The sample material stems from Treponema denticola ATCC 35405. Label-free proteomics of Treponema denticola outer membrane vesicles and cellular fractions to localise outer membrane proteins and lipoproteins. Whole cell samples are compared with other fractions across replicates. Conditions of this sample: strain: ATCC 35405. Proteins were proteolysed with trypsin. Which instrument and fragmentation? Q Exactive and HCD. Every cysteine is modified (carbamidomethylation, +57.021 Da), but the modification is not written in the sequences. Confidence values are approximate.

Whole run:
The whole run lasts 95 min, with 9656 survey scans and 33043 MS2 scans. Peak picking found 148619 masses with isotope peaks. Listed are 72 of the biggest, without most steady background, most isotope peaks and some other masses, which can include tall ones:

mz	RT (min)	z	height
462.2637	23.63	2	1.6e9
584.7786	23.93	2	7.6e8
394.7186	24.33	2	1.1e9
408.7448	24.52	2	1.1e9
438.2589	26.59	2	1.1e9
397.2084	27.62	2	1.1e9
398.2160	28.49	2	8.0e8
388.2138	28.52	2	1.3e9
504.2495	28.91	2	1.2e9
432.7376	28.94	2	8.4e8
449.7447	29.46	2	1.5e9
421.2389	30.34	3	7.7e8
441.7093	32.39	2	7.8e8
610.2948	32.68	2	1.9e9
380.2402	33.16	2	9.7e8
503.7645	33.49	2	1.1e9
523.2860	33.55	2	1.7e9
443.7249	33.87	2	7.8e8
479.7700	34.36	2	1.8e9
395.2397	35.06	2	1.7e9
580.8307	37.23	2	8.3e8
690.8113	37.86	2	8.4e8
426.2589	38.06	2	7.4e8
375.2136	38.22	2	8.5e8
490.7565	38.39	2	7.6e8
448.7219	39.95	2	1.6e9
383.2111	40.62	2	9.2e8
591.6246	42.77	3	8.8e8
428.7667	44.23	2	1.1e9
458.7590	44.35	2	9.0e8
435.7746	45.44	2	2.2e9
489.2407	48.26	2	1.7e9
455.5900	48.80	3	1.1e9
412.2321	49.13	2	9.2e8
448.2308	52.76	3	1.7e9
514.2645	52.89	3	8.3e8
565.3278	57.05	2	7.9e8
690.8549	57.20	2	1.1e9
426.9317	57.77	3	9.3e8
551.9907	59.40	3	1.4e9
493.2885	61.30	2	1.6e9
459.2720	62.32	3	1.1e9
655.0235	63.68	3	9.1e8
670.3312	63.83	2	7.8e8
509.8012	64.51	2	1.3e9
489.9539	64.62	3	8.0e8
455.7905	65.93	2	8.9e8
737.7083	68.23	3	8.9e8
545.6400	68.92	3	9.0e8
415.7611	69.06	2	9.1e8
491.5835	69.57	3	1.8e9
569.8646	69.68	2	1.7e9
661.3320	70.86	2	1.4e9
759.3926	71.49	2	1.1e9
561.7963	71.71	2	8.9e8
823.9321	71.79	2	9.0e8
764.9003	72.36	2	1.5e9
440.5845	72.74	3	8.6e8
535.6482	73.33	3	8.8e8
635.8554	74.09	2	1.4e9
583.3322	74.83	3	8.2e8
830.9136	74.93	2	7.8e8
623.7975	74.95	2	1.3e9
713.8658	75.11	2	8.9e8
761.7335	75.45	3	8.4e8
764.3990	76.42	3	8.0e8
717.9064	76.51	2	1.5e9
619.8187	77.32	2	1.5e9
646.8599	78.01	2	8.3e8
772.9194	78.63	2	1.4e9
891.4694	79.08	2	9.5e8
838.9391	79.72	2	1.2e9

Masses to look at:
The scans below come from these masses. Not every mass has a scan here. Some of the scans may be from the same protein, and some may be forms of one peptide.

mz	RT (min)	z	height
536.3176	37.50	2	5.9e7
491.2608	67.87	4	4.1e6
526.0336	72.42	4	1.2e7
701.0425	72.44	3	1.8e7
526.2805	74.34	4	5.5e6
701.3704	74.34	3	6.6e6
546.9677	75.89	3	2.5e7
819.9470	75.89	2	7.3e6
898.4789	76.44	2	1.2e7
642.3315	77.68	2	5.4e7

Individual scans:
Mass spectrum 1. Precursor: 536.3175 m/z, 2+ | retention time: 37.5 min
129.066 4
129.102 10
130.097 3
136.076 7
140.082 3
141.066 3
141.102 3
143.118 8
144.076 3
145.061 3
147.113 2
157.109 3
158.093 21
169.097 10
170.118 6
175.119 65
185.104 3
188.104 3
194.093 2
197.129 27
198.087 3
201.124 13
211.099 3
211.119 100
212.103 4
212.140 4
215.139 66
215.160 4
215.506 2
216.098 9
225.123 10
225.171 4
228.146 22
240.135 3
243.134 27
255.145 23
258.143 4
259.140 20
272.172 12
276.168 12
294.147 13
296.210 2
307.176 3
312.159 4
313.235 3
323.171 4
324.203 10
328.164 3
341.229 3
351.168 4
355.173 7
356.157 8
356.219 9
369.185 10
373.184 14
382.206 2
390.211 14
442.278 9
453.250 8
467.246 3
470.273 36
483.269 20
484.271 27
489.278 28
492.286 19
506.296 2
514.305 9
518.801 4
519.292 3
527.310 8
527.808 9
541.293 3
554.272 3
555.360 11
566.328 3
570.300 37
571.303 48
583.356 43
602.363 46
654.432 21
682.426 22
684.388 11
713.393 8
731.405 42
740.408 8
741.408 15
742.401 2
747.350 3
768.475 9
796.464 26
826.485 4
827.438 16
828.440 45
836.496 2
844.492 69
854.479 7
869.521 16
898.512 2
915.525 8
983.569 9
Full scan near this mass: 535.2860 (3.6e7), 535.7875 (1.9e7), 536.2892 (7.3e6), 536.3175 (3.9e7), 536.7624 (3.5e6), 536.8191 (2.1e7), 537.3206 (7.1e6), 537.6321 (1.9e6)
Leading candidate: ARLELVNTR
Estimated probability: 0.99
Source protein: Uncharacterized protein (TDE_1480, Q73MM8)
Assigned peaks:
* 175.119 = y1
* 276.168 = y2
* 390.211 = y3
* 489.278 = y4
* 602.363 = y5
* 731.405 = y6
* 844.492 = y7
* 228.146 = b2
* 341.229 = b3
* 470.273 = b4
* 583.356 = b5
* 682.426 = b6
* 796.464 = b7
* 157.109 = y1-H2O
* 158.093 = y1-NH3
* 259.140 = y2-NH3
* 373.184 = y3-NH3
* 713.393 = y6-H2O
* 826.485 = y7-H2O
* 983.569 = y8-NH3
* 492.286 = y8-NH3++
* 211.119 = b2-NH3
* 324.203 = b3-NH3
* 453.250 = b4-NH3
* 566.328 = b5-NH3
* 313.235 = a3
* 442.278 = a4
* 555.360 = a5
* 654.432 = a6
* 768.475 = a7
* 527.310 = p-H2O++
* 527.808 = p-NH3++
* 188.104 = NT-CO internal
* 198.087 = NT-H2O internal
* 215.139 = LE-CO internal
* 216.098 = NT internal
* 225.123 = LE-H2O internal
* 243.134 = LE internal
* 356.219 = LEL internal

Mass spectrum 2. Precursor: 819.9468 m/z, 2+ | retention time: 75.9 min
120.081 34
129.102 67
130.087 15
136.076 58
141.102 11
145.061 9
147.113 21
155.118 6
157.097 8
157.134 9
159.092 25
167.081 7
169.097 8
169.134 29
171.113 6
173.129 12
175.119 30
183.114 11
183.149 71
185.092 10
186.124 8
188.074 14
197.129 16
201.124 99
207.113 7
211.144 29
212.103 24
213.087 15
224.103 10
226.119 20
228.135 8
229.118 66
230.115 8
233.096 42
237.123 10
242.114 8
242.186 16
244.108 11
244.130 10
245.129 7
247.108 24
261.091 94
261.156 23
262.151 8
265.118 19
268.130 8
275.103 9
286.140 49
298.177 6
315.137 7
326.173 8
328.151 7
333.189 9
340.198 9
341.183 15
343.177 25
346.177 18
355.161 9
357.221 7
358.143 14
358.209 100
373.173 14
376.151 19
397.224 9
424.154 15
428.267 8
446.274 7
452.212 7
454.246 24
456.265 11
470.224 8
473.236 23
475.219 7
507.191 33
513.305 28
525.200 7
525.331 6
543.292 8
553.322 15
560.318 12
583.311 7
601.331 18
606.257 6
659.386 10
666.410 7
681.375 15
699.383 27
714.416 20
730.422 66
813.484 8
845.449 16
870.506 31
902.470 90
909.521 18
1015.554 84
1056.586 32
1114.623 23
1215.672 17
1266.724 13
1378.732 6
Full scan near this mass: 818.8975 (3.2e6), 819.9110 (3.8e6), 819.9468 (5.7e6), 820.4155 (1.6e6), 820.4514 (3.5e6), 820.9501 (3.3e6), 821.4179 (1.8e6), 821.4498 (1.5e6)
Leading candidate: DLGSPIWGVLKDPNK
Estimated probability: 0.99
Source protein: Uncharacterized protein (TDE_1480, Q73MM8)
Assigned peaks:
* 147.113 = y1
* 261.156 = y2
* 358.209 = y3
* 473.236 = y4
* 601.331 = y5
* 714.416 = y6
* 813.484 = y7
* 870.506 = y8
* 1056.586 = y9
* 1266.724 = y11
* 229.118 = b2
* 286.140 = b3
* 373.173 = b4
* 470.224 = b5
* 583.311 = b6
* 1378.732 = b13
* 129.102 = y1-H2O
* 130.087 = y1-NH3
* 244.130 = y2-NH3
* 340.198 = y3-H2O
* 341.183 = y3-NH3
* 268.130 = b3-H2O
* 355.161 = b4-H2O
* 452.212 = b5-H2O
* 201.124 = a2
* 224.103 = GSP-H2O internal
* 242.114 = GSP internal
* 298.177 = SPI internal
* 343.177 = WGV internal
* 397.224 = PIW internal
* 454.246 = PIWG internal
* 456.265 = IWGV internal
* 159.092 = Imm-W

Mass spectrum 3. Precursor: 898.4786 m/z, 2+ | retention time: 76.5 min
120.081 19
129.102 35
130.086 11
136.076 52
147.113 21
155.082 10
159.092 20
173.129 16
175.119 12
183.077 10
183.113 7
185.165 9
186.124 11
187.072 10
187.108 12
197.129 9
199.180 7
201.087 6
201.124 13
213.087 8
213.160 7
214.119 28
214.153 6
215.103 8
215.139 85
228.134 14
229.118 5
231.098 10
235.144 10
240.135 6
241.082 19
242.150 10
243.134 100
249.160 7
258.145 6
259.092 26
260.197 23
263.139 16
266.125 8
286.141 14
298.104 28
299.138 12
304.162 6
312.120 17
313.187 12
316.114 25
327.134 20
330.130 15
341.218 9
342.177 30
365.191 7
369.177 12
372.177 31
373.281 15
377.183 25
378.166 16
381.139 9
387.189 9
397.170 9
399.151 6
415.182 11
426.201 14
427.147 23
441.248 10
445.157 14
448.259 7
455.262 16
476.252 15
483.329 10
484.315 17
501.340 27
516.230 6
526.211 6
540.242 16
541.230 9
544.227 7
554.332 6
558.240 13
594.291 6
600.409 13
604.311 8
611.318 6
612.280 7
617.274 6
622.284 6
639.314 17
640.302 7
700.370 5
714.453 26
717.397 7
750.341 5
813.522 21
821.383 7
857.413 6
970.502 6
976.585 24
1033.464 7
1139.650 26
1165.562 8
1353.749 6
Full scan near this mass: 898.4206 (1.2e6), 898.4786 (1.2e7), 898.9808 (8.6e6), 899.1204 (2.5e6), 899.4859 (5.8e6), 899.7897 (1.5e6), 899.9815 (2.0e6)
Leading candidate: IEEADVYYVNVQILK
Estimated probability: 0.99
Source protein: Uncharacterized protein (TDE_1480, Q73MM8)
Assigned peaks:
* 147.113 = y1
* 260.197 = y2
* 373.281 = y3
* 501.340 = y4
* 600.409 = y5
* 714.453 = y6
* 813.522 = y7
* 976.585 = y8
* 1139.650 = y9
* 1353.749 = y11
* 243.134 = b2
* 372.177 = b3
* 558.240 = b5
* 129.102 = y1-H2O
* 130.086 = y1-NH3
* 483.329 = y4-H2O
* 484.315 = y4-NH3
* 215.139 = a2
* 286.141 = ADV internal
* 298.104 = EAD-H2O internal
* 312.120 = EEA-H2O internal
* 313.187 = VNV internal
* 316.114 = EAD internal
* 330.130 = EEA internal
* 341.218 = VQI internal
* 342.177 = NVQ internal
* 377.183 = YVN internal
* 378.166 = DVY internal
* 415.182 = EADV internal
* 426.201 = VYY internal
* 441.248 = VNVQ internal
* 445.157 = EEAD internal
* 455.262 = NVQI internal
* 476.252 = YVNV internal
* 540.242 = YYVN internal
* 541.230 = DVYY internal
* 136.076 = Imm-Y
Probably mixed in: GAHVLYTDIWVSM(+15.99)GEPDSVWEER/3 at m/z 898.09, with y1 175.119, b3 266.125, y2 304.162, b4 365.191, b8 857.413, b9 970.502

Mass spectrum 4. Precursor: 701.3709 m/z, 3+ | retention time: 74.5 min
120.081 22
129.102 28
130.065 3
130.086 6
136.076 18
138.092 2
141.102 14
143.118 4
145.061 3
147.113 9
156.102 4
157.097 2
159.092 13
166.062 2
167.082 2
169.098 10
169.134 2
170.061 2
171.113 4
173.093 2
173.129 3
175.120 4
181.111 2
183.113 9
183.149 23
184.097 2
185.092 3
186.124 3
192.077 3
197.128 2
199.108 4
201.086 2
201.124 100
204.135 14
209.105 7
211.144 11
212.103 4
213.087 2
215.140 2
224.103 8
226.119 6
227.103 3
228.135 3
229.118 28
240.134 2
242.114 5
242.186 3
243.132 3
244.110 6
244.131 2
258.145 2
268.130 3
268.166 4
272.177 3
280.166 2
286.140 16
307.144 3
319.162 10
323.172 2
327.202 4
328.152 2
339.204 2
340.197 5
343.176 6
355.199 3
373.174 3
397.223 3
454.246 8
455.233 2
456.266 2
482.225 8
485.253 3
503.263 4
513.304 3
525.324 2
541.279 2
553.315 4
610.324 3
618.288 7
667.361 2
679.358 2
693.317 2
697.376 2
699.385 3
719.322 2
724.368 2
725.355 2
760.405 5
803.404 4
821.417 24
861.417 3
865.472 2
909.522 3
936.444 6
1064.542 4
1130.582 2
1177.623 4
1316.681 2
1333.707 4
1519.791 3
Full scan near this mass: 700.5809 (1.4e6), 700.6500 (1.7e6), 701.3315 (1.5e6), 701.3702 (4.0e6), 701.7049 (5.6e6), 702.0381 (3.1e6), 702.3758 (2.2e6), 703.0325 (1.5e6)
Against scan 2, the neutral mass is about 463.21 Da heavier. Shared peaks include scan 2's b2, b3, b4 and y1. Moved by the same mass: that scan's y2 to 724.368 (y6 here), y3 to 821.417 (y7 here), y4 to 936.444 (y8 here), y5 to 1064.542 (y9 here), y6 to 1177.623 (y10 here).
Leading candidate: DLGSPIWGVLKDPNKYN(+0.98)GK
Estimated probability: 0.99
Source protein: Uncharacterized protein (TDE_1480, Q73MM8)
Assigned peaks:
* 147.113 = y1
* 204.135 = y2
* 319.162 = y3
* 482.225 = y4
* 610.324 = y5
* 724.368 = y6
* 821.417 = y7
* 936.444 = y8
* 1064.542 = y9
* 1177.623 = y10
* 1333.707 = y12
* 667.361 = y12++
* 1519.791 = y13
* 760.405 = y13++
* 865.472 = y15++
* 229.118 = b2
* 286.140 = b3
* 373.174 = b4
* 129.102 = y1-H2O
* 130.086 = y1-NH3
* 186.124 = y2-H2O
* 1316.681 = y12-NH3
* 268.130 = b3-H2O
* 201.124 = a2
* 258.145 = a3
* 143.118 = LG-CO internal
* 145.061 = GS internal
* 157.097 = GV internal
* 167.082 = SP-H2O internal
* 171.113 = LG internal
* 183.149 = PI-CO internal
* 185.092 = SP internal
* 211.144 = PI internal
* 212.103 = PN internal
* 213.087 = DP internal
* 224.103 = GSP-H2O internal
* 242.114 = GSP internal
* 242.186 = LK internal
* 244.110 = WG internal
* 244.131 = KD internal
* 340.197 = PNK internal
* 343.176 = WGV internal
* 355.199 = LGSP internal
* 397.223 = PIW internal
* 454.246 = PIWG internal
* 503.263 = PNKY internal
* 553.315 = PIWGV internal
* 618.288 = PNKYN(+0.98) internal
* 136.076 = Imm-Y
* 159.092 = Imm-W

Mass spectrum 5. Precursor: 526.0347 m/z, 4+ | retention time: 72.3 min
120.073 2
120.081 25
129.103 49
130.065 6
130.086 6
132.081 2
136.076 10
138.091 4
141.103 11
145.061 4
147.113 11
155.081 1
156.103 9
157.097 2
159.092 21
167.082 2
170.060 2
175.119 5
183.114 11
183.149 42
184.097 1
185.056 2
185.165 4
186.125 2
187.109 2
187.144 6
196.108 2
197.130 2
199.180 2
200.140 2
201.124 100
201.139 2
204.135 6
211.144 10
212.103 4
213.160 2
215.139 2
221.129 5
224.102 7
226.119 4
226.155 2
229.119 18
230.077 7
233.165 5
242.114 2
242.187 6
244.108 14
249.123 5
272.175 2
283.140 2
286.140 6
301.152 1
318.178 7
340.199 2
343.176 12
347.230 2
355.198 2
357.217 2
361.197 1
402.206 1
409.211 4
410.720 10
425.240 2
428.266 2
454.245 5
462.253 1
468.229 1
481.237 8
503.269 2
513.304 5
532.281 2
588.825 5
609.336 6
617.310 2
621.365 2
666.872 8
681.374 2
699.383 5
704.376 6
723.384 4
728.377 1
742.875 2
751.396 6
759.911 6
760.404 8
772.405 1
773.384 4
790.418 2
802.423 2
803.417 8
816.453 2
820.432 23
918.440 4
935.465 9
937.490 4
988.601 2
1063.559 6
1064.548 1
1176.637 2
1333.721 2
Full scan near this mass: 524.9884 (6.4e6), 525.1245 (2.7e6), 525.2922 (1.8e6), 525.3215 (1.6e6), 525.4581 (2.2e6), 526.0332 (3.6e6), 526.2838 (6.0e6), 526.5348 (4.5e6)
Relative to scan 4, this peptide measures about 0.98 Da lighter. The peaks in common include that scan's b2, b3, y1 and y2. Shifted by that mass: that scan's y3 to 318.178, y4 to 481.237, y5 to 609.336, y6 to 723.384, y7 to 820.432.
Leading candidate: DLGSPIWGVLKDPNKYNGK
Estimated probability: 0.99
Source protein: Uncharacterized protein (TDE_1480, Q73MM8)
Assigned peaks:
* 147.113 = y1
* 204.135 = y2
* 318.178 = y3
* 481.237 = y4
* 609.336 = y5
* 723.384 = y6
* 820.432 = y7
* 410.720 = y7++
* 935.465 = y8
* 468.229 = y8++
* 1063.559 = y9
* 532.281 = y9++
* 1176.637 = y10
* 588.825 = y10++
* 666.872 = y12++
* 759.911 = y13++
* 816.453 = y14++
* 229.119 = b2
* 286.140 = b3
* 129.103 = y1-H2O
* 130.086 = y1-NH3
* 186.125 = y2-H2O
* 187.109 = y2-NH3
* 301.152 = y3-NH3
* 402.206 = y7-NH3++
* 918.440 = y8-NH3
* 751.396 = y13-NH3++
* 802.423 = b15-NH3++
* 201.124 = a2
* 145.061 = GS internal
* 157.097 = GV internal
* 183.149 = PI-CO internal
* 185.165 = VL-CO internal
* 211.144 = PI internal
* 212.103 = PN internal
* 213.160 = VL internal
* 224.102 = GSP-H2O internal
* 242.114 = GSP internal
* 242.187 = LK internal
* 244.108 = WG internal
* 340.199 = PNK internal
* 343.176 = WGV internal
* 355.198 = LGSP internal
* 454.245 = PIWG internal
* 617.310 = PNKYN internal
* 136.076 = Imm-Y
* 159.092 = Imm-W

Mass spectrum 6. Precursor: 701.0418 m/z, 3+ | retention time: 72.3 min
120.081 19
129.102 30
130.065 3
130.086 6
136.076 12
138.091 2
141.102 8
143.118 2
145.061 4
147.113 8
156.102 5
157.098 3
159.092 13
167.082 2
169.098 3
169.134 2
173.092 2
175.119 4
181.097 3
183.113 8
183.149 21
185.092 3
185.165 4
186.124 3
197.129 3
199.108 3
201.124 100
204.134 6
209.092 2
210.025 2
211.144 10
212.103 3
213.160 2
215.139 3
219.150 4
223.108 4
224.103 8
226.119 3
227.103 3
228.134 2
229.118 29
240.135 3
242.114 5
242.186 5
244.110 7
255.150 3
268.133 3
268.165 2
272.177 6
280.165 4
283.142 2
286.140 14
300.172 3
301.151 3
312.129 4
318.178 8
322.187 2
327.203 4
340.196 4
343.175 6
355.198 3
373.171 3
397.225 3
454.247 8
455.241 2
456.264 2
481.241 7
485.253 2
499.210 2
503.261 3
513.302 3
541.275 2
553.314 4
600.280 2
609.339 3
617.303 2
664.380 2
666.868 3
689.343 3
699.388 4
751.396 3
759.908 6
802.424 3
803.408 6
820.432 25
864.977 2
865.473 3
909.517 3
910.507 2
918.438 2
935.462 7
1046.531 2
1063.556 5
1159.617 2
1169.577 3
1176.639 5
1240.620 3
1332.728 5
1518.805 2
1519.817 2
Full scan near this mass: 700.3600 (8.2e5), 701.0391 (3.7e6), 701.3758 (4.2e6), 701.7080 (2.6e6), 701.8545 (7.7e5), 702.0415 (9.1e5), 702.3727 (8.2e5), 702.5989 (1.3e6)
The same neutral mass as scan 5, at another charge and at about the same time. Shared peaks include scan 5's y4, y5, y7, y8, y9, y10, y12++ and y13++.
Leading candidate: DLGSPIWGVLKDPNKYNGK
Estimated probability: 0.99
Source protein: Uncharacterized protein (TDE_1480, Q73MM8)
Assigned peaks:
* 147.113 = y1
* 204.134 = y2
* 318.178 = y3
* 481.241 = y4
* 609.339 = y5
* 820.432 = y7
* 935.462 = y8
* 1063.556 = y9
* 1176.639 = y10
* 1332.728 = y12
* 666.868 = y12++
* 1518.805 = y13
* 759.908 = y13++
* 864.977 = y15++
* 229.118 = b2
* 286.140 = b3
* 373.171 = b4
* 129.102 = y1-H2O
* 130.086 = y1-NH3
* 186.124 = y2-H2O
* 301.151 = y3-NH3
* 803.408 = y7-NH3
* 918.438 = y8-NH3
* 1046.531 = y9-NH3
* 1159.617 = y10-NH3
* 751.396 = y13-NH3++
* 268.133 = b3-H2O
* 802.424 = b15-NH3++
* 201.124 = a2
* 145.061 = GS internal
* 157.098 = GV internal
* 167.082 = SP-H2O internal
* 183.149 = PI-CO internal
* 185.092 = SP internal
* 185.165 = VL-CO internal
* 211.144 = PI internal
* 212.103 = PN internal
* 213.160 = VL internal
* 224.103 = GSP-H2O internal
* 242.114 = GSP internal
* 242.186 = LK internal
* 244.110 = WG internal
* 272.177 = IW-CO internal
* 300.172 = IW internal
* 340.196 = PNK internal
* 343.175 = WGV internal
* 355.198 = LGSP internal
* 397.225 = PIW internal
* 454.247 = PIWG internal
* 456.264 = IWGV internal
* 503.261 = PNKY internal
* 553.314 = PIWGV internal
* 617.303 = PNKYN internal
* 136.076 = Imm-Y
* 159.092 = Imm-W
* 865.473 = y15++ M+1
* 1519.817 = y13 M+1

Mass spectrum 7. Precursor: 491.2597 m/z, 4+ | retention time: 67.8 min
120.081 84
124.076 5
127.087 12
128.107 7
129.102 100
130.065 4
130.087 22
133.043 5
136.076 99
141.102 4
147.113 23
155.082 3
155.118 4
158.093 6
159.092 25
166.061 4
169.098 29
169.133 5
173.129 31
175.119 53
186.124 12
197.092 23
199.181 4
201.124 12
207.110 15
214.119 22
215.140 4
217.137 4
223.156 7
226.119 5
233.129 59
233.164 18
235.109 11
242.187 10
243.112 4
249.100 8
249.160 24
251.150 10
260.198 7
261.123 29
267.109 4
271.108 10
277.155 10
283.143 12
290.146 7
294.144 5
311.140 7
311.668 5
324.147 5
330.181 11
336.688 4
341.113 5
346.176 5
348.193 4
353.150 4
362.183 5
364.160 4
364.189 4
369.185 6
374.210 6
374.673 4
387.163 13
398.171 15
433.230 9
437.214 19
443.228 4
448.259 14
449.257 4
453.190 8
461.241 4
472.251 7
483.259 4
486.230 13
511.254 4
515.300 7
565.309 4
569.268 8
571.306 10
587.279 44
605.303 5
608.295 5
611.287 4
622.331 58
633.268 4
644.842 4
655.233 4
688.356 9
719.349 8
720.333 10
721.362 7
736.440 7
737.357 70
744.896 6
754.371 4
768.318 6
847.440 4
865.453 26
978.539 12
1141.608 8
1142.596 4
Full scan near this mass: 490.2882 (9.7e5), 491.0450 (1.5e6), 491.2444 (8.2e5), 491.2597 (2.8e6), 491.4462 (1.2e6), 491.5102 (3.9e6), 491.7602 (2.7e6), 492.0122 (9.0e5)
Leading candidate: VNPYLSFYLKDGKFDR
Estimated probability: 0.99
Source protein: Uncharacterized protein (TDE_1480, Q73MM8)
Assigned peaks:
* 175.119 = y1
* 290.146 = y2
* 437.214 = y3
* 565.309 = y4
* 622.331 = y5
* 311.668 = y5++
* 737.357 = y6
* 369.185 = y6++
* 865.453 = y7
* 433.230 = y7++
* 978.539 = y8
* 1141.608 = y9
* 571.306 = y9++
* 644.842 = y10++
* 688.356 = y11++
* 744.896 = y12++
* 214.119 = b2
* 158.093 = y1-NH3
* 605.303 = y5-NH3
* 719.349 = y6-H2O
* 720.333 = y6-NH3
* 847.440 = y7-H2O
* 197.092 = b2-NH3
* 294.144 = b3-NH3
* 186.124 = a2
* 173.129 = LS-CO internal
* 201.124 = LS internal
* 233.129 = PY-CO internal
* 235.109 = SF internal
* 242.187 = LK internal
* 249.160 = YL-CO internal
* 261.123 = PY internal
* 277.155 = YL internal
* 283.143 = FY-CO internal
* 311.140 = FY internal
* 330.181 = LSF-H2O internal
* 346.176 = YLS-H2O internal
* 348.193 = LSF internal
* 364.189 = YLS internal
* 374.210 = PYL internal
* 398.171 = SFY internal
* 461.241 = PYLS internal
* 511.254 = YLSF internal
* 120.081 = Imm-F
* 136.076 = Imm-Y

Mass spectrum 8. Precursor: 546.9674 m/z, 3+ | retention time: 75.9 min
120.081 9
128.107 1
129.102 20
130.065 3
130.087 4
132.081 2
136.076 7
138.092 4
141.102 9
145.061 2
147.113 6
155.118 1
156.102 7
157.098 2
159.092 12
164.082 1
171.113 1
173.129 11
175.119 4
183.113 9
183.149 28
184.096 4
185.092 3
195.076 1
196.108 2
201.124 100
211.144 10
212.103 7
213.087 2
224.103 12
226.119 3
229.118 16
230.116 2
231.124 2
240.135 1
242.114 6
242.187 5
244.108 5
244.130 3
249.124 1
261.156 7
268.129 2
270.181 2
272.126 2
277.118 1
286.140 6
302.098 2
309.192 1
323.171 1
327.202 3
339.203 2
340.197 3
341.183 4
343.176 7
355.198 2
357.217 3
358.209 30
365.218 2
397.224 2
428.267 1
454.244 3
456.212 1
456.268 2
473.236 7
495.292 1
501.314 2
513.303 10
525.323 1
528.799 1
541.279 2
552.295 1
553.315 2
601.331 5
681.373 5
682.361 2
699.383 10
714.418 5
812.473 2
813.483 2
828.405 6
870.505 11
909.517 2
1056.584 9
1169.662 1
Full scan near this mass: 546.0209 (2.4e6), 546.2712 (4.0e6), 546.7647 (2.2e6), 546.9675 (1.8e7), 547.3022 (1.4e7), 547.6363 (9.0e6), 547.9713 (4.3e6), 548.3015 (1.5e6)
The same neutral mass as scan 2, at another charge and at about the same time. Recurring here: scan 2's y2, y3, y4, y5, y6, y7, y8 and y9.
Leading candidate: DLGSPIWGVLKDPNK
Estimated probability: 0.99
Source protein: Uncharacterized protein (TDE_1480, Q73MM8)
Assigned peaks:
* 147.113 = y1
* 261.156 = y2
* 358.209 = y3
* 473.236 = y4
* 601.331 = y5
* 714.418 = y6
* 813.483 = y7
* 870.505 = y8
* 1056.584 = y9
* 528.799 = y9++
* 1169.662 = y10
* 229.118 = b2
* 286.140 = b3
* 129.102 = y1-H2O
* 130.087 = y1-NH3
* 244.130 = y2-NH3
* 340.197 = y3-H2O
* 341.183 = y3-NH3
* 456.212 = y4-NH3
* 268.129 = b3-H2O
* 201.124 = a2
* 145.061 = GS internal
* 157.098 = GV internal
* 171.113 = LG internal
* 183.149 = PI-CO internal
* 185.092 = SP internal
* 211.144 = PI internal
* 212.103 = PN internal
* 213.087 = DP internal
* 224.103 = GSP-H2O internal
* 242.114 = GSP internal
* 242.187 = LK internal
* 244.108 = WG internal
* 270.181 = GVL internal
* 343.176 = WGV internal
* 355.198 = LGSP internal
* 357.217 = LKD internal
* 397.224 = PIW internal
* 454.244 = PIWG internal
* 553.315 = PIWGV internal
* 159.092 = Imm-W

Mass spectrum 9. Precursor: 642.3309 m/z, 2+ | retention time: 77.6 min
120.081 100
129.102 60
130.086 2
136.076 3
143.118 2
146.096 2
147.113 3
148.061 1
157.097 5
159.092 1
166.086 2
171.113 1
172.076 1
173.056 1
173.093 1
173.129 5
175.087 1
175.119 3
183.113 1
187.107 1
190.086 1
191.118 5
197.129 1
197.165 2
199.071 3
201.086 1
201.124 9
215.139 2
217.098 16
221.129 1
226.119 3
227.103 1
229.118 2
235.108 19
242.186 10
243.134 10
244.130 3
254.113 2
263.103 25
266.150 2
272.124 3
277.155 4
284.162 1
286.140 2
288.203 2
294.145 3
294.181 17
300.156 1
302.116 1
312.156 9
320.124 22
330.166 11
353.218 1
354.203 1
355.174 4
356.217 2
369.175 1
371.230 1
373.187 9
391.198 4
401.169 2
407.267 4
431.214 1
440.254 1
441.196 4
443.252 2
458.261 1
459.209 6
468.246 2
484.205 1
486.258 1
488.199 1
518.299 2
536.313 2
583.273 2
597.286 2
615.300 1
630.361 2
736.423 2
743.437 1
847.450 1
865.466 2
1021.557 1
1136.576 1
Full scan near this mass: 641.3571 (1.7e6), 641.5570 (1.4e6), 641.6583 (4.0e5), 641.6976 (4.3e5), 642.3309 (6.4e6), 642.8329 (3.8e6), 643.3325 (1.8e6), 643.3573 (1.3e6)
Leading candidate: FDGVESLELKF
Estimated probability: 0.99
Source protein: Uncharacterized protein (TDE_1480, Q73MM8)
Assigned peaks:
* 166.086 = y1
* 294.181 = y2
* 407.267 = y3
* 536.313 = y4
* 736.423 = y6
* 865.466 = y7
* 1021.557 = y9
* 1136.576 = y10
* 263.103 = b2
* 320.124 = b3
* 277.155 = y2-NH3
* 518.299 = y4-H2O
* 847.450 = y7-H2O
* 302.116 = b3-H2O
* 235.108 = a2
* 129.102 = GV-CO internal
* 157.097 = GV internal
* 173.056 = DG internal
* 173.129 = SL-CO internal
* 183.113 = SL-H2O internal
* 201.124 = SL internal
* 215.139 = LE-CO internal
* 229.118 = VE internal
* 242.186 = LK internal
* 243.134 = LE internal
* 272.124 = DGV internal
* 286.140 = GVE internal
* 312.156 = ESL-H2O internal
* 330.166 = ESL internal
* 353.218 = ELK-H2O internal
* 356.217 = LEL internal
* 371.230 = ELK internal
* 401.169 = DGVE internal
* 443.252 = SLEL internal
* 459.209 = ESLE internal
* 120.081 = Imm-F

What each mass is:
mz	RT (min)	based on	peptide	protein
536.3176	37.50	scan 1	ARLELVNTR	Uncharacterized protein (Q73MM8)
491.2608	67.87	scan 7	VNPYLSFYLKDGKFDR	Uncharacterized protein (Q73MM8)
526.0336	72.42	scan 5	DLGSPIWGVLKDPNKYNGK	Uncharacterized protein (Q73MM8)
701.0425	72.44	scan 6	DLGSPIWGVLKDPNKYNGK	Uncharacterized protein (Q73MM8)
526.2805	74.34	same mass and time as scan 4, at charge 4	DLGSPIWGVLKDPNKYN(+0.98)GK	Uncharacterized protein (Q73MM8)
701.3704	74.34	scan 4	DLGSPIWGVLKDPNKYN(+0.98)GK	Uncharacterized protein (Q73MM8)
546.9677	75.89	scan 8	DLGSPIWGVLKDPNK	Uncharacterized protein (Q73MM8)
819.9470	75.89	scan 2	DLGSPIWGVLKDPNK	Uncharacterized protein (Q73MM8)
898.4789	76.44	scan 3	IEEADVYYVNVQILK	Uncharacterized protein (Q73MM8)
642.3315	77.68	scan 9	FDGVESLELKF	Uncharacterized protein (Q73MM8)

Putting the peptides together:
- Scans 1, 2, 3, 4, 5, 6, 7, 8 and 9: 6 peptides of Uncharacterized protein (TDE_1480, Q73MM8). These scans cover residues 28-42, 78-102 and 110-139 of its 139 residues.